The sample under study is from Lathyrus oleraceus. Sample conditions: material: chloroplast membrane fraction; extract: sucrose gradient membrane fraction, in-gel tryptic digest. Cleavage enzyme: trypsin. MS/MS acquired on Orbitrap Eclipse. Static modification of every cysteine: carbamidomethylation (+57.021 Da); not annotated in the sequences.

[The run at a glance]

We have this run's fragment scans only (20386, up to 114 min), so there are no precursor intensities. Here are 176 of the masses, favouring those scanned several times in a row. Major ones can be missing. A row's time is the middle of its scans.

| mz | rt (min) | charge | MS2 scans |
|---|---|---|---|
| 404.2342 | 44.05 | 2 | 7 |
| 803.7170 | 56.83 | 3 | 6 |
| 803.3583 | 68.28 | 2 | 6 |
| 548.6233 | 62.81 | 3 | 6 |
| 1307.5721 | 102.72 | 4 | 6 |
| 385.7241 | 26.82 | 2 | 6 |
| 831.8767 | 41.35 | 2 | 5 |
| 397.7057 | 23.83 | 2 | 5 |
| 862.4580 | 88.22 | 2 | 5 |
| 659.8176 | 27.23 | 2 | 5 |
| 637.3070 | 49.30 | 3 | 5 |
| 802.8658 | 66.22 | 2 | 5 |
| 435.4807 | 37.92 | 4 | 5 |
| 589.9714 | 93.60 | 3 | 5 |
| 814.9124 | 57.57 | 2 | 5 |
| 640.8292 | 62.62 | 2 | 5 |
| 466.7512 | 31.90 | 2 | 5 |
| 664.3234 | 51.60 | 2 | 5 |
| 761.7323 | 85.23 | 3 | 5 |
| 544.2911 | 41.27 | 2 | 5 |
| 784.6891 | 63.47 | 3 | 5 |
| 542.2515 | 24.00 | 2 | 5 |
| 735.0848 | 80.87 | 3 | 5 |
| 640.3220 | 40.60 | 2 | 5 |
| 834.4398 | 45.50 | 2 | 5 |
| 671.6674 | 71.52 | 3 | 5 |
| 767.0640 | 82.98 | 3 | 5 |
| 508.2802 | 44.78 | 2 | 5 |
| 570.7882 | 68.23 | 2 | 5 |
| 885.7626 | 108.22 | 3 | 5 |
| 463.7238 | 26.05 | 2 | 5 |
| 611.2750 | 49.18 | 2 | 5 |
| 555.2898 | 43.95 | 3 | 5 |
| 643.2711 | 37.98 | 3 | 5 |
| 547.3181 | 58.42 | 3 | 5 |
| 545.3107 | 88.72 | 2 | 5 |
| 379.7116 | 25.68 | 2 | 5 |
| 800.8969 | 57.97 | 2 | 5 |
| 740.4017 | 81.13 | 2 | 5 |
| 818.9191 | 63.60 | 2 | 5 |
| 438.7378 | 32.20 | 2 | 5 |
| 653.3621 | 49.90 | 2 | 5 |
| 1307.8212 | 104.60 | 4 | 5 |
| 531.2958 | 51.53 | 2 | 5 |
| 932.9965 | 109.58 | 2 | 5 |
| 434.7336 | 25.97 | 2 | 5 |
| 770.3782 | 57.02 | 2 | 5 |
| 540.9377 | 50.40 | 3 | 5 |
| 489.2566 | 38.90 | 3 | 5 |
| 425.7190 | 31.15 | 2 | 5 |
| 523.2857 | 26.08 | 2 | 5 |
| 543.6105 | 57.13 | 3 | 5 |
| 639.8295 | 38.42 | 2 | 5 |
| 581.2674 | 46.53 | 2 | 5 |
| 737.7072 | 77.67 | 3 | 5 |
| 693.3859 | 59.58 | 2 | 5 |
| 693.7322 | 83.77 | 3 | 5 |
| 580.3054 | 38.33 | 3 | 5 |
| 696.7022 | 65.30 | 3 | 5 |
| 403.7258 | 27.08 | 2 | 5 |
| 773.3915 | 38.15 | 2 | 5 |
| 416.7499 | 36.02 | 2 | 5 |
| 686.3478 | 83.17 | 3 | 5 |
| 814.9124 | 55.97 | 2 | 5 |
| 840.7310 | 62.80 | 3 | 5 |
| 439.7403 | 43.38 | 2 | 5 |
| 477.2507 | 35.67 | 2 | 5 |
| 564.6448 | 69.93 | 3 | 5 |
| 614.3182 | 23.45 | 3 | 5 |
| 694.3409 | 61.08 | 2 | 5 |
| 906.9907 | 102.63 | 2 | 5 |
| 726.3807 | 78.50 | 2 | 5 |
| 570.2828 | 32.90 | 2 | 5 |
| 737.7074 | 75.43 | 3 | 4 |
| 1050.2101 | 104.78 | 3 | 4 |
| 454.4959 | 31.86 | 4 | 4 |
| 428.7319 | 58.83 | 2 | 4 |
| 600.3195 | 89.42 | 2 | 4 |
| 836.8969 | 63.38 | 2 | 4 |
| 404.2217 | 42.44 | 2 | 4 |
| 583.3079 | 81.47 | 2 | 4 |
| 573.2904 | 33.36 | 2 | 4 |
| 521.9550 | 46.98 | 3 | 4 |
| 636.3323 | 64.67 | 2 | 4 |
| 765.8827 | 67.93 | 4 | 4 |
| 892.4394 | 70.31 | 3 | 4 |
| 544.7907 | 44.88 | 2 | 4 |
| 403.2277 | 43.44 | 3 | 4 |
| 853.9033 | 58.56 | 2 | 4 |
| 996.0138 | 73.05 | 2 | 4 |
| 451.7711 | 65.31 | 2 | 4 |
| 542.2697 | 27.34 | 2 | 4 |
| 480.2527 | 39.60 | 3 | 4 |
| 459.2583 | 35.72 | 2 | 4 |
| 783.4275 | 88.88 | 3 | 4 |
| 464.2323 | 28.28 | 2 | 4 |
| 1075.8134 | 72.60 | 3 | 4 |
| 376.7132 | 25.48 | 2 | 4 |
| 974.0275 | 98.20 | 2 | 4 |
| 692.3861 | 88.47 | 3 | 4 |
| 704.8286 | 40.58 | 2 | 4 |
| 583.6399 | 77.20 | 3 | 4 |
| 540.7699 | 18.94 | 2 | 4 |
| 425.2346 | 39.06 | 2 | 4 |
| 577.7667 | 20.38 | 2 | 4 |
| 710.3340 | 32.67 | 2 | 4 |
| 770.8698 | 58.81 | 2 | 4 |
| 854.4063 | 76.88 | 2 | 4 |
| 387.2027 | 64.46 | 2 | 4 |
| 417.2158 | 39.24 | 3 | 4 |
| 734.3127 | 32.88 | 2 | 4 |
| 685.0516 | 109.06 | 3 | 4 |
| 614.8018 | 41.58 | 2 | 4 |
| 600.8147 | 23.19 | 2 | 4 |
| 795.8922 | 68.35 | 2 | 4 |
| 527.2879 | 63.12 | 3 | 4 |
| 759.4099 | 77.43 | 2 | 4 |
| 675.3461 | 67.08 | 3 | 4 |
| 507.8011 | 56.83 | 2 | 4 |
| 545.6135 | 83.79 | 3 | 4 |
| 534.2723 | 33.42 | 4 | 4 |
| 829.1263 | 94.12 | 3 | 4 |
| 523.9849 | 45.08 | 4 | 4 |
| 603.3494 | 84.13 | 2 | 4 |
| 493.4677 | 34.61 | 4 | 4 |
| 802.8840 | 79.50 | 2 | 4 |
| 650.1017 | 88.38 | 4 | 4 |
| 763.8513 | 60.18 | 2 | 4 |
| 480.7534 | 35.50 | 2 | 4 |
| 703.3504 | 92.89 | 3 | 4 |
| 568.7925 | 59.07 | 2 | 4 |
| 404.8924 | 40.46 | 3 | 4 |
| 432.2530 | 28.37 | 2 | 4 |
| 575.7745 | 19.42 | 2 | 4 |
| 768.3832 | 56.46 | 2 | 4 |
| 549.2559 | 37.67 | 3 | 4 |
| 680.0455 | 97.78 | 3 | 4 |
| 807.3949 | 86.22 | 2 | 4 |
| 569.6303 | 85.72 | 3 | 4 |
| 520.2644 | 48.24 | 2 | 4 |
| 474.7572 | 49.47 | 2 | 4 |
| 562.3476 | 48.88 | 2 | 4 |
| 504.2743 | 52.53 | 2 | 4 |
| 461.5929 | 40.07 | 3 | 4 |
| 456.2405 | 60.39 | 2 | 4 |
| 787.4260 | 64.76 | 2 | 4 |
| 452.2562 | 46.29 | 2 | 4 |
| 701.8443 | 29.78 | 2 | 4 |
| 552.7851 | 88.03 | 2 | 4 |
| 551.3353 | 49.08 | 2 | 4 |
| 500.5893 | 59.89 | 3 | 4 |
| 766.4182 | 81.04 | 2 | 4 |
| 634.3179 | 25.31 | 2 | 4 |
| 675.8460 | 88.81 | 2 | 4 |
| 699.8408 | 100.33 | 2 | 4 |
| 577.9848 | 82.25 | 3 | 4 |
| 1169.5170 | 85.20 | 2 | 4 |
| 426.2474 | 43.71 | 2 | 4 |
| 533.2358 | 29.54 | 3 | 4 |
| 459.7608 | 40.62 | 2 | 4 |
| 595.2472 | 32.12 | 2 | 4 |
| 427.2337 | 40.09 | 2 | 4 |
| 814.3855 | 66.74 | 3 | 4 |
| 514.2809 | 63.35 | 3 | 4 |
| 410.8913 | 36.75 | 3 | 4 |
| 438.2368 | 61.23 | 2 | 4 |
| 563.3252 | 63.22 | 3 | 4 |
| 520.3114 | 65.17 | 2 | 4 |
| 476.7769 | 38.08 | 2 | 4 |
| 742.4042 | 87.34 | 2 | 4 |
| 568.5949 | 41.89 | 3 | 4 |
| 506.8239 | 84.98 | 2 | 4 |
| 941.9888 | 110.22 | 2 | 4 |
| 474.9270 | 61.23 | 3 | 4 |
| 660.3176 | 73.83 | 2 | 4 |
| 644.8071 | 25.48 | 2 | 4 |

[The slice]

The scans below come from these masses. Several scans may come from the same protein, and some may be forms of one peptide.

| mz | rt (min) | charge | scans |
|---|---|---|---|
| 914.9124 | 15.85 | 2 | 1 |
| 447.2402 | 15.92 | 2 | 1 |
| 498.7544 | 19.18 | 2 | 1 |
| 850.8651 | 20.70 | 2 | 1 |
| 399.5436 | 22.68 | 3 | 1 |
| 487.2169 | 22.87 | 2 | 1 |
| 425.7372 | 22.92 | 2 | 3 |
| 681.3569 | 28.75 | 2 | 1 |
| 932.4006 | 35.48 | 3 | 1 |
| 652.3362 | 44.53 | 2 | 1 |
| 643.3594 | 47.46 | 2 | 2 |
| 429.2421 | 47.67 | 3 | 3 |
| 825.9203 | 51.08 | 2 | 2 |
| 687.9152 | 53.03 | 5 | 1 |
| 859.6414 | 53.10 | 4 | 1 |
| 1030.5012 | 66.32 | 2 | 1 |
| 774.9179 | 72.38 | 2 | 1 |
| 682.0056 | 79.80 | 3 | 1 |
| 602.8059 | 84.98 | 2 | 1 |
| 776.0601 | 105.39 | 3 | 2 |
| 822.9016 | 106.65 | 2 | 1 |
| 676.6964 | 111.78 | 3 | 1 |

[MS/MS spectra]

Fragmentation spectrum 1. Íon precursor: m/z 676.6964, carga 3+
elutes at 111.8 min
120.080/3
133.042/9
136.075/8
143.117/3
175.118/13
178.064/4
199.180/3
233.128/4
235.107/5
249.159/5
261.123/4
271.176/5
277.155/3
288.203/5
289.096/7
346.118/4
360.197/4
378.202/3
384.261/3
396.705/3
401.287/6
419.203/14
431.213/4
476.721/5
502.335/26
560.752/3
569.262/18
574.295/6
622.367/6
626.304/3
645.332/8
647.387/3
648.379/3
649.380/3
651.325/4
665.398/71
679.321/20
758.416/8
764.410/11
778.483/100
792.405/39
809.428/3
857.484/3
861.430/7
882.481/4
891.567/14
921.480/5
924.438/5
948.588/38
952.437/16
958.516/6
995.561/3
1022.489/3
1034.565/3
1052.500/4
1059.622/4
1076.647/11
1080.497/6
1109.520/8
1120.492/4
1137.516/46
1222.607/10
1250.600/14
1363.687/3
Best match: DFRPYLCQGIIYTLLR [firm]
Protein: Chloroplast lumen common family protein (KIW84_031785, A0A9D5B0S9)
Peak labels: 120.080 is F immonium; 133.042 is C(cam) immonium; 136.075 is Y immonium; 175.118 is y(1); 233.128 is internal-PY-CO; 235.107 is a(2); 249.159 is internal-YL-CO; 261.123 is internal-PY; 271.176 is y(2)-NH3; 277.155 is internal-YL; 288.203 is y(2); 289.096 is internal-CQ; 346.118 is internal-CQG; 378.202 is internal-IYT; 384.261 is y(3)-NH3; 396.705 is b(6) 2+; 401.287 is y(3); 419.203 is b(3); 476.721 is b(7) 2+; 502.335 is y(4); 560.752 is b(9)-NH3 2+; 569.262 is b(9) 2+; 647.387 is y(5)-H2O; 651.325 is a(5); 665.398 is y(5); 679.321 is b(5); 764.410 is a(6); 778.483 is y(6); 792.405 is b(6); 891.567 is y(7); 924.438 is a(7); 948.588 is y(8); 952.437 is b(7); 1052.500 is a(8); 1059.622 is y(9)-NH3; 1076.647 is y(9); 1080.497 is b(8); 1109.520 is a(9); 1120.492 is b(9)-NH3; 1137.516 is b(9); 1222.607 is a(10); 1250.600 is b(10); 1363.687 is b(11)

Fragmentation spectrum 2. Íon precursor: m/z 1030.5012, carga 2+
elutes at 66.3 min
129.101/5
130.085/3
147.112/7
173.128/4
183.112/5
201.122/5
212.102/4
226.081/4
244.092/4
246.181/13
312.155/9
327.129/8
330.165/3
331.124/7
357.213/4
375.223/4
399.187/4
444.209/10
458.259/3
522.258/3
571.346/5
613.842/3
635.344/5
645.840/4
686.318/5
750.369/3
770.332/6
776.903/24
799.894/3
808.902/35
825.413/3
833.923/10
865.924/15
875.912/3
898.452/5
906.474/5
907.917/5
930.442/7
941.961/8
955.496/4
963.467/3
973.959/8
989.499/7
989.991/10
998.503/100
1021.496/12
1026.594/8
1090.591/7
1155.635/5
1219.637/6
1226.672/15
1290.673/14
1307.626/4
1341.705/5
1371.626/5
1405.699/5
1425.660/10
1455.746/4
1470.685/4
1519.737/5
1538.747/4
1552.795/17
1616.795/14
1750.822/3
Best match: LSENPNDAEALRDLM[Oxidation]EVK [firm]
Protein: Chloroplast lumen common family protein (KIW84_031785, A0A9D5B0S9)
Peak labels: 129.101 is y(1)-H2O; 130.085 is y(1)-NH3; 147.112 is y(1); 173.128 is a(2); 183.112 is b(2)-H2O; 201.122 is b(2); 212.102 is internal-NP; 226.081 is internal-EN-H2O; 244.092 is internal-EN; 246.181 is y(2); 312.155 is b(3)-H2O; 327.129 is internal-PND; 330.165 is b(3); 331.124 is internal-SEN; 357.213 is y(3)-H2O; 375.223 is y(3); 444.209 is b(4); 458.259 is y(4)-CH4SO; 522.258 is y(4); 571.346 is y(5)-CH4SO; 613.842 is y(11)-CH4SO 2+; 635.344 is y(5); 645.840 is y(11) 2+; 750.369 is y(6); 770.332 is b(7); 776.903 is y(14)-CH4SO 2+; 799.894 is y(14)-H2O 2+; 808.902 is y(14) 2+; 833.923 is y(15)-CH4SO 2+; 865.924 is y(15) 2+; 906.474 is y(7); 907.917 is b(16) 2+; 930.442 is y(16) 2+; 941.961 is y(17)-CH4SO 2+; 973.959 is y(17) 2+; 998.503 is parent-CH4SO 2+; 1021.496 is parent-H2O 2+; 1026.594 is y(9)-CH4SO; 1090.591 is y(9); 1155.635 is y(10)-CH4SO; 1219.637 is y(10); 1226.672 is y(11)-CH4SO; 1290.673 is y(11); 1341.705 is y(12)-CH4SO; 1405.699 is y(12); 1425.660 is b(13); 1455.746 is y(13)-CH4SO; 1519.737 is y(13); 1538.747 is b(14); 1552.795 is y(14)-CH4SO; 1616.795 is y(14); 1750.822 is b(16)-CH4SO

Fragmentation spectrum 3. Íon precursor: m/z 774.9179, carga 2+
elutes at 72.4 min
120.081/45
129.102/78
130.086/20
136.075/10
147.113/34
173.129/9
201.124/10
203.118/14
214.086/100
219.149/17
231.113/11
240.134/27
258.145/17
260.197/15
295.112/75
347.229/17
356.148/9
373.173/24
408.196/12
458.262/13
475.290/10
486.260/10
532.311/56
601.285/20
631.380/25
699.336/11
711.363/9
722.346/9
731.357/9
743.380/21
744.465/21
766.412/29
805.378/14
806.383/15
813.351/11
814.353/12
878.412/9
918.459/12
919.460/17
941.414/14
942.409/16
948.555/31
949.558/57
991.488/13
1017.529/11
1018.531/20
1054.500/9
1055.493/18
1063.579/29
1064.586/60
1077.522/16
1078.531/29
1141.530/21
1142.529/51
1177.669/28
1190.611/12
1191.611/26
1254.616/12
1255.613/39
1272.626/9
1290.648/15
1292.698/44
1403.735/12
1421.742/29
Best match: KEDIDGFLVGGASLK [firm]
Protein: Triosephosphate isomerase, chloroplastic (KIW84_031555, A0A9D5B0R7)
Peak labels: 120.081 is F immonium; 129.102 is y(1)-H2O; 130.086 is y(1)-NH3; 147.113 is y(1); 240.134 is b(2)-H2O; 258.145 is b(2); 260.197 is y(2); 347.229 is y(3); 356.148 is b(3)-NH3; 373.173 is b(3); 458.262 is y(5)-NH3; 475.290 is y(5); 486.260 is b(4); 532.311 is y(6); 601.285 is b(5); 631.380 is y(7); 744.465 is y(8); 766.412 is parent-NH3 2+; 805.378 is b(7); 918.459 is b(8); 948.555 is y(10); 1017.529 is b(9); 1063.579 is y(11); 1272.626 is b(13)-NH3

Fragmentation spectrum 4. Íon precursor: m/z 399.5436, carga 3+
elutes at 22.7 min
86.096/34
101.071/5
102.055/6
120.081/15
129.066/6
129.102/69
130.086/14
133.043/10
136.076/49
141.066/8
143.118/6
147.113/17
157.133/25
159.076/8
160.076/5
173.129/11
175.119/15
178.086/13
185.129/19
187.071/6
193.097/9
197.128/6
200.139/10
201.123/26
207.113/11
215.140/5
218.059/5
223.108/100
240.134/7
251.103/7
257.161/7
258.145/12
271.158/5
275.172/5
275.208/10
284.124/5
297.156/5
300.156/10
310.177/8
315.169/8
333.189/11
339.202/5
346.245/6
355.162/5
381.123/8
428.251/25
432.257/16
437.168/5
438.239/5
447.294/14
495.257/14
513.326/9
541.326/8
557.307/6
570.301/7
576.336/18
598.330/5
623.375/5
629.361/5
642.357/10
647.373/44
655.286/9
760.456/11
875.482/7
Best match: SYADIAETAKK [firm]
Protein: Methyltransferase (KIW84_050386, A0A9D4WL31)
Peak labels: 86.096 is L/I immonium; 102.055 is E immonium; 129.102 is y(1)-H2O; 130.086 is y(1)-NH3; 136.076 is Y immonium; 147.113 is y(1); 157.133 is internal-IA-CO; 159.076 is internal-AD-CO; 185.129 is internal-IA; 187.071 is internal-AD; 200.139 is internal-AK; 223.108 is a(2); 251.103 is b(2); 275.208 is y(2); 300.156 is internal-ADI; 346.245 is y(3); 437.168 is b(4); 447.294 is y(4); 576.336 is y(5); 629.361 is y(6)-H2O; 647.373 is y(6); 760.456 is y(7); 875.482 is y(8)

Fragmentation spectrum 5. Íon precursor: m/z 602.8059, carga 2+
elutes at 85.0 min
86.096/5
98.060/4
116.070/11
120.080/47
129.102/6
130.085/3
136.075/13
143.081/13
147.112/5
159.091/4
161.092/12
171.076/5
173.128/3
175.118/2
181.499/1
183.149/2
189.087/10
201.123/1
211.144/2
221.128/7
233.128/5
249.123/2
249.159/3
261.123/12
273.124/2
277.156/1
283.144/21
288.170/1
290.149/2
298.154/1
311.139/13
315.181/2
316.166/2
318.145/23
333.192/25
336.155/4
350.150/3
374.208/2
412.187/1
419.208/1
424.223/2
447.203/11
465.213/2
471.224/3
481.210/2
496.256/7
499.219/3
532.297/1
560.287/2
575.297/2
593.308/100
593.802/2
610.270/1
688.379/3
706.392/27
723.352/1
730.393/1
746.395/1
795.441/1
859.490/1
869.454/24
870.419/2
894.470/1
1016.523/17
Best match: STFYIPYWK [firm]
Protein: Cytochrome P450 97B1, chloroplastic (CYP97B1, Q43078)
Peak labels: 86.096 is L/I immonium; 120.080 is F immonium; 129.102 is y(1)-H2O; 130.085 is y(1)-NH3; 136.075 is Y immonium; 147.112 is y(1); 159.091 is W immonium; 161.092 is a(2); 171.076 is b(2)-H2O; 183.149 is internal-IP-CO; 189.087 is b(2); 211.144 is internal-IP; 221.128 is internal-TF-CO; 233.128 is internal-PY-CO; 249.123 is internal-TF; 249.159 is internal-YI-CO; 261.123 is internal-PY; 277.156 is internal-YI; 283.144 is internal-FY-CO; 311.139 is internal-FY; 315.181 is y(2)-H2O; 316.166 is y(2)-NH3; 318.145 is b(3)-H2O; 333.192 is y(2); 336.155 is b(3); 350.150 is internal-YW; 374.208 is internal-YIP; 412.187 is internal-TFY; 424.223 is internal-FYI; 447.203 is internal-PYW; 471.224 is a(4); 481.210 is b(4)-H2O; 496.256 is y(3); 499.219 is b(4); 560.287 is internal-IPYW; 575.297 is y(4)-H2O; 593.308 is y(4); 593.802 is parent-H2O 2+; 706.392 is y(5); 869.454 is y(6); 1016.523 is y(7)

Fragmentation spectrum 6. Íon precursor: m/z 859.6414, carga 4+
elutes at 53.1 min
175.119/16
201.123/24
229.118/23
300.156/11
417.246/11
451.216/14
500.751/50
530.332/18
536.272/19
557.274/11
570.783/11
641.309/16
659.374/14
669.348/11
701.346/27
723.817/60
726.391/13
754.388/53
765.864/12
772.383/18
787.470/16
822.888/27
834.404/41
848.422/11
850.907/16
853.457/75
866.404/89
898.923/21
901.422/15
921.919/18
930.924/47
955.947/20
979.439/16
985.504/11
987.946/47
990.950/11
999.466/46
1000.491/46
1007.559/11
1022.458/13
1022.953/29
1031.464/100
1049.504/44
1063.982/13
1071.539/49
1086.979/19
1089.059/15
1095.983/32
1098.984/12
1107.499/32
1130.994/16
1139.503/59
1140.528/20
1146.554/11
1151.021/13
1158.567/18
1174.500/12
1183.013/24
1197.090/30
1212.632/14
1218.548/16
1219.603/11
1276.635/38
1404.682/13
Best match: VEAFHGLVM[Oxidation]ASSESNESNESNEHM[Oxidation]KELLER [firm]
Protein: Chloroplast lumen common family protein (KIW84_031785, A0A9D5B0S9)
Peak labels: 175.119 is y(1); 201.123 is a(2); 229.118 is b(2); 300.156 is b(3); 417.246 is y(3); 500.751 is b(9) 2+; 530.332 is y(4); 536.272 is b(10) 2+; 570.783 is b(11)-H2O 2+; 641.309 is b(6); 659.374 is y(5); 669.348 is y(11)-CH4SO 2+; 701.346 is y(11) 2+; 726.391 is a(7); 754.388 is b(7); 765.864 is y(12) 2+; 787.470 is y(6); 822.888 is y(13) 2+; 834.404 is y(14)-CH4SO 2+; 853.457 is b(8); 866.404 is y(14) 2+; 898.923 is y(15)-CH4SO 2+; 921.919 is y(15)-H2O 2+; 930.924 is y(15) 2+; 955.947 is y(16)-CH4SO 2+; 979.439 is y(16)-NH3 2+; 987.946 is y(16) 2+; 999.466 is y(17)-CH4SO 2+; 1000.491 is b(9); 1007.559 is y(8)-CH4SO; 1022.458 is y(17)-H2O 2+; 1022.953 is y(17)-NH3 2+; 1031.464 is y(17) 2+; 1063.982 is y(18)-CH4SO 2+; 1071.539 is b(10); 1086.979 is y(18)-H2O 2+; 1095.983 is y(18) 2+; 1107.499 is y(19)-CH4SO 2+; 1130.994 is y(19)-NH3 2+; 1139.503 is y(19) 2+; 1158.567 is b(11); 1174.500 is b(22)-NH3 2+; 1183.013 is b(22) 2+; 1218.548 is y(21) 2+

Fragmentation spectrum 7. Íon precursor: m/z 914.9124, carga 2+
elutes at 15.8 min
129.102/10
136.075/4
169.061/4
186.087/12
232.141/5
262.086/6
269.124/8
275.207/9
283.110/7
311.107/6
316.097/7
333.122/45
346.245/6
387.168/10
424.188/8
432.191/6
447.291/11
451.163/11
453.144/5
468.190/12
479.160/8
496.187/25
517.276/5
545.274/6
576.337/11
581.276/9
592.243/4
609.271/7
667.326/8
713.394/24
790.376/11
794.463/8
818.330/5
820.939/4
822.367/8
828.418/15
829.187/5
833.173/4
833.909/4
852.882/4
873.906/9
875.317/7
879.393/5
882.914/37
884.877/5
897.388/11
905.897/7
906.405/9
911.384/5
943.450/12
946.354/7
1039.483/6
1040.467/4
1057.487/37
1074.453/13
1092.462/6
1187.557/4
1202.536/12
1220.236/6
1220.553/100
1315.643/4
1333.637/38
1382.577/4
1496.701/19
Best match: ANM[Oxidation]YIYNDDHETAKK [firm]
Protein: Chloroplast lumen common family protein (KIW84_031785, A0A9D5B0S9)
Peak labels: 129.102 is y(1)-H2O; 136.075 is Y immonium; 169.061 is b(2)-NH3; 186.087 is b(2); 262.086 is internal-NM[Oxidation]; 269.124 is b(3)-CH4SO; 275.207 is y(2); 283.110 is internal-M[Oxidation]Y-CO; 311.107 is internal-M[Oxidation]Y; 316.097 is b(3)-NH3; 333.122 is b(3); 346.245 is y(3); 424.188 is internal-M[Oxidation]YI; 447.291 is y(4); 468.190 is a(4); 479.160 is b(4)-NH3; 496.187 is b(4); 545.274 is b(5)-CH4SO; 576.337 is y(5); 581.276 is a(5); 592.243 is b(5)-NH3; 609.271 is b(5); 667.326 is y(11) 2+; 713.394 is y(6); 790.376 is y(13)-CH4SO 2+; 822.367 is y(13) 2+; 828.418 is y(7); 879.393 is y(14) 2+; 882.914 is parent-CH4SO 2+; 905.897 is parent-H2O 2+; 906.405 is parent-NH3 2+; 943.450 is y(8); 1039.483 is y(9)-H2O; 1040.467 is y(9)-NH3; 1057.487 is y(9); 1202.536 is y(10)-H2O; 1220.553 is y(10); 1315.643 is y(11)-H2O; 1333.637 is y(11); 1496.701 is y(12)

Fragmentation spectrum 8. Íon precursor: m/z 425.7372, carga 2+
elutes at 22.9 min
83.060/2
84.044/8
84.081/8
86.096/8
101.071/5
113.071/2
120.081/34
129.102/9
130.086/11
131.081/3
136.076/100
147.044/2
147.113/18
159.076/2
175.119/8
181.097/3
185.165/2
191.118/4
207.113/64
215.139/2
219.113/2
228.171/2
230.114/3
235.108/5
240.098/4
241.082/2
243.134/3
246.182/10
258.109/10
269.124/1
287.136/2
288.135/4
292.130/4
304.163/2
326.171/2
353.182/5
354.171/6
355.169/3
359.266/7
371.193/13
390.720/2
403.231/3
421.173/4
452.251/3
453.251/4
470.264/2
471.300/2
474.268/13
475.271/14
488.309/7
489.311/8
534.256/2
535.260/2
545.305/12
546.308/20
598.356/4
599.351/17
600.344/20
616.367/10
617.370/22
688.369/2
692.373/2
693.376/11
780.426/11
Best match: AYQELVK [firm]
Protein: Chloroplast lumen common family protein (KIW84_031785, A0A9D5B0S9)
Peak labels: 84.044 is E-H2O immonium; 84.081 is K-NH3 immonium; 86.096 is L/I immonium; 101.071 is Q immonium; 129.102 is y(1)-H2O; 130.086 is y(1)-NH3; 136.076 is Y immonium; 147.113 is y(1); 207.113 is a(2); 215.139 is internal-EL-CO; 228.171 is y(2)-H2O; 230.114 is internal-QE-CO; 235.108 is b(2); 240.098 is internal-QE-H2O; 243.134 is internal-EL; 246.182 is y(2); 258.109 is internal-QE; 292.130 is internal-YQ; 353.182 is internal-QEL-H2O; 359.266 is y(3); 371.193 is internal-QEL; 421.173 is internal-YQE; 470.264 is internal-QELV; 488.309 is y(4); 534.256 is internal-YQEL; 598.356 is y(5)-H2O; 616.367 is y(5)
Probably co-isolated: ASFAAVER, 2+, precursor 425.72. Ions: 159.076 is b(2); 175.119 is y(1); 304.163 is y(2); 403.231 is y(3); 474.268 is y(4); 545.305 is y(5); 692.373 is y(6)

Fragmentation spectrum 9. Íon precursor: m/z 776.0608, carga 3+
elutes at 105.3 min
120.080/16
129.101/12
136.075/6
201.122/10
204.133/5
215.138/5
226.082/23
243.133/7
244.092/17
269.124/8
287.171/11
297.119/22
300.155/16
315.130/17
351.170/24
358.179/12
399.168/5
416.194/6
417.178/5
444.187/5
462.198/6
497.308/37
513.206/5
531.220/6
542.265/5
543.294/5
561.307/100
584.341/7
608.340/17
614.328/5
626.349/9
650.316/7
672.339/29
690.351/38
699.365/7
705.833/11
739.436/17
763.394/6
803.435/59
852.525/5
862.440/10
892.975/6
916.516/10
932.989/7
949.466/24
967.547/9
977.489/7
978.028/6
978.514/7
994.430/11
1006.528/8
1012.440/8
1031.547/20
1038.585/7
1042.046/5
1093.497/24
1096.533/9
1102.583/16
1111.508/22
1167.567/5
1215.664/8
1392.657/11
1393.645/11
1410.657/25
Best match: ENAFSYDKGVLADILEPIM[Oxidation]GK [firm]
Protein: Cytochrome P450 97B1, chloroplastic (CYP97B1, Q43078)
Peak labels: 120.080 is F immonium; 129.101 is y(1)-H2O; 136.075 is Y immonium; 204.133 is y(2); 215.138 is internal-LE-CO; 226.082 is b(2)-H2O; 243.133 is internal-LE; 244.092 is b(2); 287.171 is y(3)-CH4SO; 297.119 is b(3)-H2O; 300.155 is internal-LAD; 315.130 is b(3); 351.170 is y(3); 358.179 is internal-PIM[Oxidation]; 444.187 is b(4)-H2O; 462.198 is b(4); 497.308 is y(5)-CH4SO; 531.220 is b(5)-H2O; 561.307 is y(5); 608.340 is y(11) 2+; 626.349 is y(6)-CH4SO; 672.339 is y(6)-H2O; 690.351 is y(6); 705.833 is b(13) 2+; 739.436 is y(7)-CH4SO; 803.435 is y(7); 852.525 is y(8)-CH4SO; 916.516 is y(8); 932.989 is y(17) 2+; 967.547 is y(9)-CH4SO; 994.430 is b(9)-H2O; 1006.528 is y(18) 2+; 1012.440 is b(9); 1031.547 is y(9); 1038.585 is y(10)-CH4SO; 1042.046 is y(19) 2+; 1093.497 is b(10)-H2O; 1102.583 is y(10); 1111.508 is b(10); 1215.664 is y(11); 1392.657 is b(13)-H2O; 1393.645 is b(13)-NH3; 1410.657 is b(13)

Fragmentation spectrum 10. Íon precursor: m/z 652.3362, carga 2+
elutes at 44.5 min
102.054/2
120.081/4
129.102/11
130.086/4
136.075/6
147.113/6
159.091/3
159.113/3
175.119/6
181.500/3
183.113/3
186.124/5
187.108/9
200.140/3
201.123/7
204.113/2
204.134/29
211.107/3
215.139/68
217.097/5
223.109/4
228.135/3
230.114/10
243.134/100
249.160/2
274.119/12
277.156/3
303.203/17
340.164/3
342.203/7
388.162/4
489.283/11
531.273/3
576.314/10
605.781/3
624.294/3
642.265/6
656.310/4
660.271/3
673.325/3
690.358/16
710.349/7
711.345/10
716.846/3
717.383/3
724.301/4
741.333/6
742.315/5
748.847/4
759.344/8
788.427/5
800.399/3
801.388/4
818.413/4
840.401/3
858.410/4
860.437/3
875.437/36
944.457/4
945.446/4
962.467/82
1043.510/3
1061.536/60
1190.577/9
Best match: IEVSGQNSWVGK [firm]
Protein: Triosephosphate isomerase, chloroplastic (KIW84_031555, A0A9D5B0R7)
Peak labels: 102.054 is E immonium; 129.102 is y(1)-H2O; 130.086 is y(1)-NH3; 147.113 is y(1); 159.091 is W immonium; 186.124 is y(2)-H2O; 187.108 is y(2)-NH3; 204.134 is y(2); 215.139 is a(2); 243.134 is b(2); 274.119 is internal-SW; 303.203 is y(3); 342.203 is b(3); 388.162 is internal-NSW; 489.283 is y(4); 531.273 is y(10) 2+; 576.314 is y(5); 673.325 is y(6)-NH3; 690.358 is y(6); 710.349 is b(7)-H2O; 800.399 is y(7)-H2O; 801.388 is y(7)-NH3; 818.413 is y(7); 858.410 is y(8)-NH3; 875.437 is y(8); 944.457 is y(9)-H2O; 945.446 is y(9)-NH3; 962.467 is y(9); 1061.536 is y(10); 1190.577 is y(11)

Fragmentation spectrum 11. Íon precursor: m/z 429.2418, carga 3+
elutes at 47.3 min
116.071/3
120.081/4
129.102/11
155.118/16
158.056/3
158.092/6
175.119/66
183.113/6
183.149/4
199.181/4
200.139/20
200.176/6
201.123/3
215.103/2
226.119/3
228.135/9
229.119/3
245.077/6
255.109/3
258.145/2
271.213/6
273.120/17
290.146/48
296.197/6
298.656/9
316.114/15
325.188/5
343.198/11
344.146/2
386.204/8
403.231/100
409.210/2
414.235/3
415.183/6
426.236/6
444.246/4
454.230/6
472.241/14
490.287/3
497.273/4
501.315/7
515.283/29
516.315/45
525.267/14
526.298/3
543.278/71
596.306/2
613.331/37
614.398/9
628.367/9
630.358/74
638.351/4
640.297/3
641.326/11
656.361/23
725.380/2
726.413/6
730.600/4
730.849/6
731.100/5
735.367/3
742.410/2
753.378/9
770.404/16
Best match: KVDEAINIIDR [firm]
Protein: Chloroplast lumen common family protein (KIW84_031785, A0A9D5B0S9)
Peak labels: 158.092 is y(1)-NH3; 175.119 is y(1); 200.139 is internal-IN-CO; 200.176 is a(2); 201.123 is internal-ID-CO; 215.103 is internal-VD; 228.135 is internal-IN; 229.119 is internal-ID; 245.077 is internal-DE; 273.120 is y(2)-NH3; 290.146 is y(2); 316.114 is internal-DEA; 325.188 is b(3)-H2O; 343.198 is b(3); 344.146 is internal-VDE; 386.204 is y(3)-NH3; 403.231 is y(3); 415.183 is internal-VDEA; 444.246 is a(4); 454.230 is b(4)-H2O; 472.241 is b(4); 515.283 is a(5); 516.315 is y(4); 525.267 is b(5)-H2O; 543.278 is b(5); 613.331 is y(5)-NH3; 628.367 is a(6); 630.358 is y(5); 638.351 is b(6)-H2O; 656.361 is b(6); 726.413 is y(6)-NH3; 742.410 is a(7); 753.378 is b(7)-NH3; 770.404 is b(7)

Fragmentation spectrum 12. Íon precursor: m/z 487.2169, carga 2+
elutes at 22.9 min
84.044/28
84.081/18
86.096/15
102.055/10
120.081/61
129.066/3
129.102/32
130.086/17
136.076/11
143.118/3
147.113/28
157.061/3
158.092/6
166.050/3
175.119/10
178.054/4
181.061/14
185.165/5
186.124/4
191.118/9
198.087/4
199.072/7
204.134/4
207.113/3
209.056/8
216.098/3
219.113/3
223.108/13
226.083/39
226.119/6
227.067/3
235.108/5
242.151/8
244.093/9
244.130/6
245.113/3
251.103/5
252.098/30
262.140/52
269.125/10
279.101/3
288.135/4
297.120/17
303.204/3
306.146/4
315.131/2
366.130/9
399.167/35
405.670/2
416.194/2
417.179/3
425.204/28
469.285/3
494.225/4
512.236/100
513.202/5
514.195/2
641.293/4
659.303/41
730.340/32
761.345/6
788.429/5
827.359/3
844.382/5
Best match: ENAFSYDK [firm]
Protein: Cytochrome P450 97B1, chloroplastic (CYP97B1, Q43078)
Peak labels: 84.044 is E-H2O immonium; 84.081 is K-NH3 immonium; 102.055 is a(1); 120.081 is F immonium; 129.102 is y(1)-H2O; 130.086 is y(1)-NH3; 136.076 is Y immonium; 147.113 is y(1); 191.118 is internal-AF-CO; 207.113 is internal-FS-CO; 216.098 is a(2); 219.113 is internal-AF; 223.108 is internal-SY-CO; 226.083 is b(2)-H2O; 227.067 is b(2)-NH3; 235.108 is internal-FS; 244.093 is b(2); 244.130 is y(2)-H2O; 245.113 is y(2)-NH3; 251.103 is internal-SY; 262.140 is y(2); 288.135 is internal-AFS-H2O; 297.120 is b(3)-H2O; 306.146 is internal-AFS; 315.131 is b(3); 366.130 is internal-SYD; 425.204 is y(3); 494.225 is y(4)-H2O; 512.236 is y(4); 513.202 is internal-FSYD; 641.293 is y(5)-H2O; 659.303 is y(5); 730.340 is y(6); 827.359 is y(7)-NH3; 844.382 is y(7)

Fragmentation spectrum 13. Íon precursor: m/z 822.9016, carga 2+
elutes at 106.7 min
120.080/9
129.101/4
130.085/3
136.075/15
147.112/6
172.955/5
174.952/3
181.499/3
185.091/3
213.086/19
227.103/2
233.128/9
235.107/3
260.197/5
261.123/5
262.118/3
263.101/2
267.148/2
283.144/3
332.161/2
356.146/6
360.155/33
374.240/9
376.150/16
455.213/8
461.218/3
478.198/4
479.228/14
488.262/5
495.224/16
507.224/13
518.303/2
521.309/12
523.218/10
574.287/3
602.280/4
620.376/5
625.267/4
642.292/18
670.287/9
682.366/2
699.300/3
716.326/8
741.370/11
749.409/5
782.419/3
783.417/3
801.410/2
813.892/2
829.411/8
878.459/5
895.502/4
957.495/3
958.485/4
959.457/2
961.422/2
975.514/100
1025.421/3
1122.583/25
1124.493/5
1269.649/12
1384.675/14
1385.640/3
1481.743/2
Best match: YPDFFPEEVFNIK [firm]
Protein: SET domain-containing protein (KIW84_053072, A0A9D4WTY8)
Peak labels: 120.080 is F immonium; 129.101 is y(1)-H2O; 130.085 is y(1)-NH3; 136.075 is Y immonium; 147.112 is y(1); 185.091 is internal-PD-CO; 213.086 is internal-PD; 227.103 is internal-PE; 233.128 is a(2); 235.107 is internal-DF-CO; 260.197 is y(2); 261.123 is b(2); 262.118 is internal-FN; 263.101 is internal-DF; 356.146 is internal-PEE; 360.155 is internal-PDF; 374.240 is y(3); 376.150 is b(3); 455.213 is internal-PEEV; 488.262 is y(8) 2+; 495.224 is a(4); 507.224 is internal-PDFF; 521.309 is y(4); 523.218 is b(4); 602.280 is internal-PEEVF; 620.376 is y(5); 642.292 is a(5); 670.287 is b(5); 716.326 is internal-PEEVFN; 741.370 is y(12) 2+; 813.892 is parent-H2O 2+; 878.459 is y(7); 957.495 is y(8)-H2O; 958.485 is y(8)-NH3; 975.514 is y(8); 1025.421 is b(8); 1122.583 is y(9); 1124.493 is b(9); 1269.649 is y(10); 1384.675 is y(11); 1481.743 is y(12)

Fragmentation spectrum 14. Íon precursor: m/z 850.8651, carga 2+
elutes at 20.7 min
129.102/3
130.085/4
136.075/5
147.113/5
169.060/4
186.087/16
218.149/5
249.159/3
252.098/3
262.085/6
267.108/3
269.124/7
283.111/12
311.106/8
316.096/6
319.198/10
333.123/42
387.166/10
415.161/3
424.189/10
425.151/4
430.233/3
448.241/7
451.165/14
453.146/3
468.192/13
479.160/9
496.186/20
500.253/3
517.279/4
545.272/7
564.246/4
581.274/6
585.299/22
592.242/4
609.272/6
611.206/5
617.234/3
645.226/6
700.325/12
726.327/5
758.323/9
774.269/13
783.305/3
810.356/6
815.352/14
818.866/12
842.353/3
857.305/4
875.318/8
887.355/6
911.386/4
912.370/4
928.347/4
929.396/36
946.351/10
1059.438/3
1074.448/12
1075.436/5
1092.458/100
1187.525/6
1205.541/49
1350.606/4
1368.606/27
Relative to scan 7, the neutral mass is about 128.09 Da lighter. The peaks in common include scan 7's b(2), b(3), b(4) and b(5). Moved by the same mass: that scan's y(2) to 147.113 (y(1) here), y(3) to 218.149 (y(2) here), y(4) to 319.198 (y(3) here), y(5) to 448.241 (y(4) here), y(6) to 585.299 (y(5) here).
Best match: ANM[Oxidation]YIYNDDHETAK [firm]
Protein: Chloroplast lumen common family protein (KIW84_031785, A0A9D5B0S9)
Peak labels: 129.102 is y(1)-H2O; 130.085 is y(1)-NH3; 136.075 is Y immonium; 147.113 is y(1); 169.060 is b(2)-NH3; 186.087 is b(2); 218.149 is y(2); 262.085 is internal-NM[Oxidation]; 267.108 is internal-HE; 269.124 is b(3)-CH4SO; 283.111 is internal-M[Oxidation]Y-CO; 311.106 is internal-M[Oxidation]Y; 316.096 is b(3)-NH3; 319.198 is y(3); 333.123 is b(3); 424.189 is internal-M[Oxidation]YI; 425.151 is internal-NM[Oxidation]Y; 430.233 is y(4)-H2O; 448.241 is y(4); 468.192 is a(4); 479.160 is b(4)-NH3; 496.186 is b(4); 545.272 is b(5)-CH4SO; 581.274 is a(5); 585.299 is y(5); 592.242 is b(5)-NH3; 609.272 is b(5); 700.325 is y(6); 726.327 is y(12)-CH4SO 2+; 758.323 is y(12) 2+; 815.352 is y(7); 818.866 is parent-CH4SO 2+; 842.353 is parent-NH3 2+; 911.386 is y(8)-H2O; 912.370 is y(8)-NH3; 929.396 is y(8); 1074.448 is y(9)-H2O; 1075.436 is y(9)-NH3; 1092.458 is y(9); 1187.525 is y(10)-H2O; 1205.541 is y(10); 1350.606 is y(11)-H2O; 1368.606 is y(11)

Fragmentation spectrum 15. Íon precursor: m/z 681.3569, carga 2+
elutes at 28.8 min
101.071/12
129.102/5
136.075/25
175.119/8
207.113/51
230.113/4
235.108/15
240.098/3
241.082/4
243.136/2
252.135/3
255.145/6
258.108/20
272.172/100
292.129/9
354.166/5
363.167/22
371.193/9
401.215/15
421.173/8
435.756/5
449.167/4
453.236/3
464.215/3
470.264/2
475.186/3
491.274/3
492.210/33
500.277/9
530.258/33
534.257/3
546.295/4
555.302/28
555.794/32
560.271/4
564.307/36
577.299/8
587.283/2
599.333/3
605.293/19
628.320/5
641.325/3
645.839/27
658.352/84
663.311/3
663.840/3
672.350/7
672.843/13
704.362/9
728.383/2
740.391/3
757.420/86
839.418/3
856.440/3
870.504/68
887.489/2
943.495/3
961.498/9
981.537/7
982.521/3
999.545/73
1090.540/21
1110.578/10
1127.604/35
Against scan 8, the neutral mass is about 511.24 Da heavier. Shared peaks include scan 8's b(2). Moved by the same mass: scan 8's y(1) to 658.352 (y(5) here), y(2) to 757.420 (y(6) here), y(3) to 870.504 (y(7) here), y(4) to 999.545 (y(8) here), y(5) to 1127.604 (y(9) here).
Best match: AYQELVKEEPR [firm]
Protein: Chloroplast lumen common family protein (KIW84_031785, A0A9D5B0S9)
Peak labels: 101.071 is Q immonium; 136.075 is Y immonium; 175.119 is y(1); 207.113 is a(2); 230.113 is internal-QE-CO; 235.108 is b(2); 240.098 is internal-QE-H2O; 243.136 is internal-EL; 255.145 is y(2)-NH3; 258.108 is internal-QE; 272.172 is y(2); 292.129 is internal-YQ; 363.167 is b(3); 371.193 is internal-QEL; 401.215 is y(3); 421.173 is internal-YQE; 435.756 is y(7) 2+; 464.215 is a(4); 470.264 is internal-QELV; 475.186 is b(4)-NH3; 491.274 is y(8)-H2O 2+; 492.210 is b(4); 500.277 is y(8) 2+; 530.258 is y(4); 534.257 is internal-YQEL; 555.302 is y(9)-H2O 2+; 555.794 is y(9)-NH3 2+; 564.307 is y(9) 2+; 577.299 is a(5); 587.283 is b(5)-H2O; 605.293 is b(5); 641.325 is y(5)-NH3; 645.839 is y(10) 2+; 658.352 is y(5); 672.350 is parent-H2O 2+; 672.843 is parent-NH3 2+; 704.362 is b(6); 740.391 is y(6)-NH3; 757.420 is y(6); 870.504 is y(7); 943.495 is b(8)-H2O; 961.498 is b(8); 981.537 is y(8)-H2O; 982.521 is y(8)-NH3; 999.545 is y(8); 1090.540 is b(9); 1110.578 is y(9)-NH3; 1127.604 is y(9)

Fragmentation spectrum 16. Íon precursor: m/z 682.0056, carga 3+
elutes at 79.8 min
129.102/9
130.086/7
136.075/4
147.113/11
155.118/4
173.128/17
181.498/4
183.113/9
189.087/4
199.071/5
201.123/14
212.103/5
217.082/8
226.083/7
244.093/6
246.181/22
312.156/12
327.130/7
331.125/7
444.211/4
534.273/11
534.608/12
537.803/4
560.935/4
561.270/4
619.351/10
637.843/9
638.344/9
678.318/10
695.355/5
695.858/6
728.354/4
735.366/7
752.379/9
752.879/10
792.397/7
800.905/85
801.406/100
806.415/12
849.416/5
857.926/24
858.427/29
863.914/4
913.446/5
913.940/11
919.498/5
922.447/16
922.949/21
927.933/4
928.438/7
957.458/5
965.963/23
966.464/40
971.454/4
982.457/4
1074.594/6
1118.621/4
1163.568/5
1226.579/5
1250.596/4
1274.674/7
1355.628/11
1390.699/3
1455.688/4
Against scan 2, the neutral mass is about 15.99 Da lighter. The peaks in common include scan 2's b(2), b(4), y(1) and y(2). Moved by the same mass, divided by the ion's charge: scan 2's y(5) to 619.351, y(9) to 1074.594, y(11) to 1274.674, y(11) 2+ to 637.843, y(14) 2+ to 800.905.
Best match: LSENPNDAEALRDLMEVK [firm]
Protein: Chloroplast lumen common family protein (KIW84_031785, A0A9D5B0S9)
Peak labels: 129.102 is y(1)-H2O; 130.086 is y(1)-NH3; 147.113 is y(1); 173.128 is a(2); 183.113 is b(2)-H2O; 189.087 is internal-SE-CO; 199.071 is internal-SE-H2O; 201.123 is b(2); 212.103 is internal-NP; 217.082 is internal-SE; 226.083 is internal-EN-H2O; 244.093 is internal-EN; 246.181 is y(2); 312.156 is b(3)-H2O; 327.130 is internal-PND; 331.125 is internal-SEN; 444.211 is b(4); 537.803 is y(9) 2+; 619.351 is y(5); 637.843 is y(11) 2+; 638.344 is y(11) 2+ 13C; 695.355 is y(12) 2+; 695.858 is y(12) 2+ 13C; 752.379 is y(13) 2+; 752.879 is y(13) 2+ 13C; 792.397 is y(14)-NH3 2+; 800.905 is y(14) 2+; 801.406 is y(14) 2+ 13C; 849.416 is y(15)-NH3 2+; 857.926 is y(15) 2+; 858.427 is y(15) 2+ 13C; 913.446 is y(16)-H2O 2+; 913.940 is y(16)-NH3 2+; 922.447 is y(16) 2+; 922.949 is y(16) 2+ 13C; 957.458 is y(17)-NH3 2+; 965.963 is y(17) 2+; 966.464 is y(17) 2+ 13C; 1074.594 is y(9); 1274.674 is y(11)

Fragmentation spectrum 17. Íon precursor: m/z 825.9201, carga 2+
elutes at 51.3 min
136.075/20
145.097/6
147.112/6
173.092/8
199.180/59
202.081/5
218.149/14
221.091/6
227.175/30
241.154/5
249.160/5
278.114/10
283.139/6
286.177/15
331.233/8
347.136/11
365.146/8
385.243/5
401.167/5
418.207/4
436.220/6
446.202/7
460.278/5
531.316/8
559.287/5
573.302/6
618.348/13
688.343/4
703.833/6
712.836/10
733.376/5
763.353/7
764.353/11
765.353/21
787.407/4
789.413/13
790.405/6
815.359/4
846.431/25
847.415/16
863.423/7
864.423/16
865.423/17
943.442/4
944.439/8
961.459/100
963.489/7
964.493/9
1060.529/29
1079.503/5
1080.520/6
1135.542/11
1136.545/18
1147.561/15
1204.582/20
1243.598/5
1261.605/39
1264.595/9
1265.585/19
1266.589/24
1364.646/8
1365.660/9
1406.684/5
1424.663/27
Best match: IIYGGSVNGGN[Deamidated]SAELAK [tentative]; alternatively IIYGGSVN[Deamidated]GGNSAELAK [tentative]
These differ only in where the modification sits.
Protein: Triosephosphate isomerase, chloroplastic (KIW84_031555, A0A9D5B0R7)
Peak labels (best match): 136.075 is Y immonium; 147.112 is y(1); 199.180 is a(2); 202.081 is internal-GGS; 218.149 is y(2); 221.091 is internal-YG; 227.175 is b(2); 278.114 is internal-YGG; 331.233 is y(3); 365.146 is internal-YGGS; 460.278 is y(4); 531.316 is y(5); 573.302 is b(6)-H2O; 618.348 is y(6); 703.833 is y(15)-H2O 2+; 712.836 is y(15) 2+; 733.376 is y(7); 787.407 is b(8)-NH3; 790.405 is y(8); 847.415 is y(9); 943.442 is y(10)-H2O; 944.439 is y(10)-NH3; 961.459 is y(10); 1060.529 is y(11); 1147.561 is y(12); 1204.582 is y(13); 1243.598 is y(14)-H2O; 1261.605 is y(14); 1424.663 is y(15)

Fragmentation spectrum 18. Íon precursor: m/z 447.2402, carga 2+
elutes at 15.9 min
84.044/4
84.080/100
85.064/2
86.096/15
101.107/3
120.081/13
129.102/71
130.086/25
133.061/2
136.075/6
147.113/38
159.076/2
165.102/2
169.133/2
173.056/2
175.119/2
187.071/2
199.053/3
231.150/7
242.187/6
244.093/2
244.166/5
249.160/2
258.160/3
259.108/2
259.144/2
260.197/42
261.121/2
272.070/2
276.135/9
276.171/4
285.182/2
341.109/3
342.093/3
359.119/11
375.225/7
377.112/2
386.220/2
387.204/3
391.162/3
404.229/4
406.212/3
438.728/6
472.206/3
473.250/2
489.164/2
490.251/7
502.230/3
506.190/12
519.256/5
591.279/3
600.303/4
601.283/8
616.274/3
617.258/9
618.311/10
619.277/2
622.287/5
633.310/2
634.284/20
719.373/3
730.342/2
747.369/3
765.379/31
Best match: KFQDDLK [firm]
Protein: Cytochrome P450 97B1, chloroplastic (CYP97B1, Q43078)
Peak labels: 84.044 is Q-NH3 immonium; 84.080 is K-NH3 immonium; 86.096 is L/I immonium; 101.107 is a(1); 120.081 is F immonium; 129.102 is y(1)-H2O; 130.086 is y(1)-NH3; 147.113 is y(1); 242.187 is y(2)-H2O; 244.093 is internal-QD; 258.160 is b(2)-H2O; 259.144 is b(2)-NH3; 260.197 is y(2); 276.135 is internal-FQ; 276.171 is b(2); 359.119 is internal-QDD; 375.225 is y(3); 386.220 is b(3)-H2O; 387.204 is b(3)-NH3; 391.162 is internal-FQD; 404.229 is b(3); 438.728 is parent-NH3 2+; 472.206 is internal-QDDL; 490.251 is y(4); 502.230 is b(4)-NH3; 506.190 is internal-FQDD; 519.256 is b(4); 600.303 is y(5)-H2O; 601.283 is y(5)-NH3; 616.274 is b(5)-H2O; 617.258 is b(5)-NH3; 618.311 is y(5); 634.284 is b(5); 719.373 is a(6); 730.342 is b(6)-NH3; 747.369 is b(6); 765.379 is y(6)

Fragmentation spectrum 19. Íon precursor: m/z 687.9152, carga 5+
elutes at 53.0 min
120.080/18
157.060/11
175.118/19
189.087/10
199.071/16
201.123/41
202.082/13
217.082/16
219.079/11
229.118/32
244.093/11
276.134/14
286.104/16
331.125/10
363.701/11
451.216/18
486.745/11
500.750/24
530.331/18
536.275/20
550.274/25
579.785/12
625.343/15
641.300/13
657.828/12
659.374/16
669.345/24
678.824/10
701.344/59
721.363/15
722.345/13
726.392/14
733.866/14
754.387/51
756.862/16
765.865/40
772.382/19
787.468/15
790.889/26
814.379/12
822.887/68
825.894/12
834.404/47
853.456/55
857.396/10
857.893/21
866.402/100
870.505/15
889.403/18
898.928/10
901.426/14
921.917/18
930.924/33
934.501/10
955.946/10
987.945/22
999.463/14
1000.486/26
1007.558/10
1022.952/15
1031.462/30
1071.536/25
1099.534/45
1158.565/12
Same neutral mass as scan 6, at another charge and at about the same time. Recurring here: that scan's y(6), y(11) 2+, y(12) 2+, y(13) 2+, y(14) 2+, y(15) 2+, y(16) 2+ and y(17) 2+.
Best match: VEAFHGLVM[Oxidation]ASSESNESNESNEHM[Oxidation]KELLER [firm]
Protein: Chloroplast lumen common family protein (KIW84_031785, A0A9D5B0S9)
Peak labels: 120.080 is F immonium; 175.118 is y(1); 189.087 is internal-SE-CO; 199.071 is internal-SE-H2O; 201.123 is a(2); 202.082 is internal-SN; 217.082 is internal-SE; 219.079 is internal-M[Oxidation]A; 229.118 is b(2); 244.093 is internal-NE; 331.125 is internal-ESN; 500.750 is b(9) 2+; 530.331 is y(4); 536.275 is b(10) 2+; 579.785 is b(11) 2+; 641.300 is b(6); 657.828 is y(10) 2+; 659.374 is y(5); 669.345 is y(11)-CH4SO 2+; 678.824 is b(13)-H2O 2+; 701.344 is y(11) 2+; 726.392 is a(7); 733.866 is y(12)-CH4SO 2+; 754.387 is b(7); 756.862 is y(12)-H2O 2+; 765.865 is y(12) 2+; 787.468 is y(6); 790.889 is y(13)-CH4SO 2+; 814.379 is y(13)-NH3 2+; 822.887 is y(13) 2+; 834.404 is y(14)-CH4SO 2+; 853.456 is b(8); 857.396 is y(14)-H2O 2+; 857.893 is y(14)-NH3 2+; 866.402 is y(14) 2+; 870.505 is y(7)-CH4SO; 898.928 is y(15)-CH4SO 2+; 921.917 is y(15)-H2O 2+; 930.924 is y(15) 2+; 934.501 is y(7); 955.946 is y(16)-CH4SO 2+; 987.945 is y(16) 2+; 999.463 is y(17)-CH4SO 2+; 1000.486 is b(9); 1007.558 is y(8)-CH4SO; 1022.952 is y(17)-NH3 2+; 1031.462 is y(17) 2+; 1071.536 is b(10); 1158.565 is b(11)

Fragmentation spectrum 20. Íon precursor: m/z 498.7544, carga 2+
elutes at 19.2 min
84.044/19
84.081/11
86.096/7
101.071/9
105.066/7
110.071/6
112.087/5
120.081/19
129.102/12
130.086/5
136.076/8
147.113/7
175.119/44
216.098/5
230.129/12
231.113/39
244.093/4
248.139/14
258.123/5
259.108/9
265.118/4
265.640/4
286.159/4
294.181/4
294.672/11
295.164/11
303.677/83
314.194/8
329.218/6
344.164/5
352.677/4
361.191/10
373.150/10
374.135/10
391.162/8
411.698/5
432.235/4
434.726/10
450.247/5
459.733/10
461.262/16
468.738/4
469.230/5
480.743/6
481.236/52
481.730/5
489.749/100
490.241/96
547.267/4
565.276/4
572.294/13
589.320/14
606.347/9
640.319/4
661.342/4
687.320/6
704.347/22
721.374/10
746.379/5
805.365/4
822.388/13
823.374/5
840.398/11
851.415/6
Best match: QFDQFRR [fair]
Protein: Chloroplast lumen common family protein (KIW84_031785, A0A9D5B0S9), if the peptide is right
Peak labels: 84.044 is Q-NH3 immonium; 101.071 is a(1); 112.087 is R-NH3 immonium; 120.081 is F immonium; 175.119 is y(1); 216.098 is internal-DQ-CO; 244.093 is internal-DQ; 248.139 is a(2); 258.123 is b(2)-H2O; 259.108 is b(2)-NH3; 295.164 is y(4)-NH3 2+; 303.677 is y(4) 2+; 314.194 is y(2)-NH3; 352.677 is y(5)-NH3 2+; 361.191 is y(5) 2+; 373.150 is b(3)-H2O; 374.135 is b(3)-NH3; 391.162 is b(3); 411.698 is b(6) 2+; 432.235 is internal-QFR; 434.726 is y(6) 2+; 461.262 is y(3)-NH3; 489.749 is parent-H2O 2+; 490.241 is parent-NH3 2+; 589.320 is y(4)-NH3; 606.347 is y(4); 704.347 is y(5)-NH3; 721.374 is y(5); 805.365 is b(6)-NH3; 822.388 is b(6); 851.415 is y(6)-NH3

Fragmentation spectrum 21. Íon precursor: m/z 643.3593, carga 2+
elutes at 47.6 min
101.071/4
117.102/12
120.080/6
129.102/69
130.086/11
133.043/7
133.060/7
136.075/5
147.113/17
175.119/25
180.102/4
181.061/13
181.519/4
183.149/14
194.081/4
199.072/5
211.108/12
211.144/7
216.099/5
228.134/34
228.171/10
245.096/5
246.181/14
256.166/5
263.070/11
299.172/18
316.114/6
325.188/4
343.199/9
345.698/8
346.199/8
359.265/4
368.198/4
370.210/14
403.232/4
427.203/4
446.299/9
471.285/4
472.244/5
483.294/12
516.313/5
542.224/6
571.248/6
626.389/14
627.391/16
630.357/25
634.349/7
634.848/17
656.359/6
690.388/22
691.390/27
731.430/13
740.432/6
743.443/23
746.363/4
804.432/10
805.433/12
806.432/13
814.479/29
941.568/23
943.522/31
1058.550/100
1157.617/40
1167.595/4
Same neutral mass as scan 11, at another charge and at about the same time. Shared peaks include that scan's b(3), b(4), b(6), y(1), y(3), y(4) and y(5).
Best match: KVDEAINIIDR [firm]
Protein: Chloroplast lumen common family protein (KIW84_031785, A0A9D5B0S9)
Peak labels: 175.119 is y(1); 211.144 is b(2)-NH3; 228.171 is b(2); 316.114 is internal-DEA; 325.188 is b(3)-H2O; 343.199 is b(3); 403.232 is y(3); 472.244 is b(4); 516.313 is y(4); 630.357 is y(5); 634.349 is parent-H2O 2+; 634.848 is parent-NH3 2+; 656.359 is b(6); 743.443 is y(6); 814.479 is y(7); 943.522 is y(8); 1058.550 is y(9); 1157.617 is y(10)
Probably co-isolated: VQAAIM[Oxidation]DCSQNPM[Oxidation]SIVK, 3+, precursor 641.97. Ions: 147.113 is y(1); 228.134 is b(2); 246.181 is y(2); 299.172 is b(3); 359.265 is y(3); 370.210 is b(4); 446.299 is y(4); 483.294 is b(5); 690.388 is y(6); 804.432 is y(7)

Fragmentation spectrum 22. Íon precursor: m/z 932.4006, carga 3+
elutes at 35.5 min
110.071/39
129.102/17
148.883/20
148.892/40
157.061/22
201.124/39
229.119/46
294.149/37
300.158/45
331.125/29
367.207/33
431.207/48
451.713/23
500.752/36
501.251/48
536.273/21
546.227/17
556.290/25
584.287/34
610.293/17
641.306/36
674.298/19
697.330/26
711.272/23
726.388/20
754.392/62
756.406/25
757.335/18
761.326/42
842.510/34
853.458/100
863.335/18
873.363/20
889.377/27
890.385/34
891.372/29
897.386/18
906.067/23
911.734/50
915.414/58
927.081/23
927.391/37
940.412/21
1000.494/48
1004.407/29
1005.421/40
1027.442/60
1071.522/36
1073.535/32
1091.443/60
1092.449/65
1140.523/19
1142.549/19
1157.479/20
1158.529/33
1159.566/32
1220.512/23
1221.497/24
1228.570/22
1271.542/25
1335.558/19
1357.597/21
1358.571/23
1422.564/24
Against scan 6, this peptide measures about 640.36 Da lighter. Recurring here: that scan's b(3), b(6), b(7), b(8), b(9), b(9) 2+, b(10) and b(10) 2+. Moved by the same mass, divided by the ion's charge: that scan's y(14) 2+ to 546.227 (y(9) 2+ here).
Best match: VEAFHGLVM[Oxidation]ASSESNESNESNEHM[Oxidation]K [firm]
Protein: Chloroplast lumen common family protein (KIW84_031785, A0A9D5B0S9)
Peak labels: 110.071 is H immonium; 129.102 is y(1)-H2O; 201.124 is a(2); 229.119 is b(2); 294.149 is y(2); 300.158 is b(3); 331.125 is internal-ESN; 367.207 is y(3)-CH4SO; 431.207 is y(3); 500.752 is b(9) 2+; 536.273 is b(10) 2+; 546.227 is y(9) 2+; 556.290 is a(5); 584.287 is b(5); 610.293 is y(5)-CH4SO; 641.306 is b(6); 674.298 is y(5); 697.330 is y(6)-CH4SO; 754.392 is b(7); 761.326 is y(6); 853.458 is b(8); 940.412 is y(8)-CH4SO; 1000.494 is b(9); 1004.407 is y(8); 1027.442 is y(9)-CH4SO; 1071.522 is b(10); 1091.443 is y(9); 1092.449 is y(9) 13C

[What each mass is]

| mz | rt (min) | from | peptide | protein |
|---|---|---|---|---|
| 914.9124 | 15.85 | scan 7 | ANM[Oxidation]YIYNDDHETAKK | Chloroplast lumen common family protein (A0A9D5B0S9) |
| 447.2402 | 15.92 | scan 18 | KFQDDLK | CYP97B1 |
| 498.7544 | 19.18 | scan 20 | QFDQFRR (uncertain) | Chloroplast lumen common family protein (A0A9D5B0S9), if the peptide is right |
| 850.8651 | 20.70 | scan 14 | ANM[Oxidation]YIYNDDHETAK | Chloroplast lumen common family protein (A0A9D5B0S9) |
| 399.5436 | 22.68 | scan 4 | SYADIAETAKK | Methyltransferase (A0A9D4WL31) |
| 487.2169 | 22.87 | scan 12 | ENAFSYDK | CYP97B1 |
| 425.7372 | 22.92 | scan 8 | AYQELVK | Chloroplast lumen common family protein (A0A9D5B0S9) |
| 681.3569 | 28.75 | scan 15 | AYQELVKEEPR | Chloroplast lumen common family protein (A0A9D5B0S9) |
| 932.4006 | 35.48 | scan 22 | VEAFHGLVM[Oxidation]ASSESNESNESNEHM[Oxidation]K | Chloroplast lumen common family protein (A0A9D5B0S9) |
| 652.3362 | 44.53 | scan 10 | IEVSGQNSWVGK | Triosephosphate isomerase, chloroplastic (A0A9D5B0R7) |
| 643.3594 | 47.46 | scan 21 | KVDEAINIIDR | Chloroplast lumen common family protein (A0A9D5B0S9) |
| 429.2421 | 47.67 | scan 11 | KVDEAINIIDR | Chloroplast lumen common family protein (A0A9D5B0S9) |
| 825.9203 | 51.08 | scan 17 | IIYGGSVNGGN[Deamidated]SAELAK (site uncertain) | Triosephosphate isomerase, chloroplastic (A0A9D5B0R7) |
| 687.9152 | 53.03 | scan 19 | VEAFHGLVM[Oxidation]ASSESNESNESNEHM[Oxidation]KELLER | Chloroplast lumen common family protein (A0A9D5B0S9) |
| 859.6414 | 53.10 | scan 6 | VEAFHGLVM[Oxidation]ASSESNESNESNEHM[Oxidation]KELLER | Chloroplast lumen common family protein (A0A9D5B0S9) |
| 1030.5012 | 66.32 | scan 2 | LSENPNDAEALRDLM[Oxidation]EVK | Chloroplast lumen common family protein (A0A9D5B0S9) |
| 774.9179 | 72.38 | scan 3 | KEDIDGFLVGGASLK | Triosephosphate isomerase, chloroplastic (A0A9D5B0R7) |
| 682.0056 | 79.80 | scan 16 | LSENPNDAEALRDLMEVK | Chloroplast lumen common family protein (A0A9D5B0S9) |
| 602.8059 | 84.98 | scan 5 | STFYIPYWK | CYP97B1 |
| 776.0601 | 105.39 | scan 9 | ENAFSYDKGVLADILEPIM[Oxidation]GK | CYP97B1 |
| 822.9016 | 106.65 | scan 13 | YPDFFPEEVFNIK | SET domain-containing protein (A0A9D4WTY8) |
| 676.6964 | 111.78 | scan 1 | DFRPYLCQGIIYTLLR | Chloroplast lumen common family protein (A0A9D5B0S9) |

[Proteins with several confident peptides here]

- Scans 1, 2, 6, 7, 8, 11, 14, 15, 16, 19, 21 and 22: 9 peptides of Chloroplast lumen common family protein (KIW84_031785, A0A9D5B0S9). These scans cover residues 138-155, 160-170, 186-200, 213-242 and 282-308 of its 357 residues. Scan 20 may belong here too.
- Scans 3, 10 and 17: 3 peptides of Triosephosphate isomerase, chloroplastic (KIW84_031555, A0A9D5B0R7). These scans cover residues 115-126 and 262-293 of its 311 residues.
- Scans 5, 9, 12 and 18: 4 peptides of Cytochrome P450 97B1, chloroplastic (CYP97B1, Q43078). These scans cover residues 142-162, 270-278 and 291-297 of its 552 residues.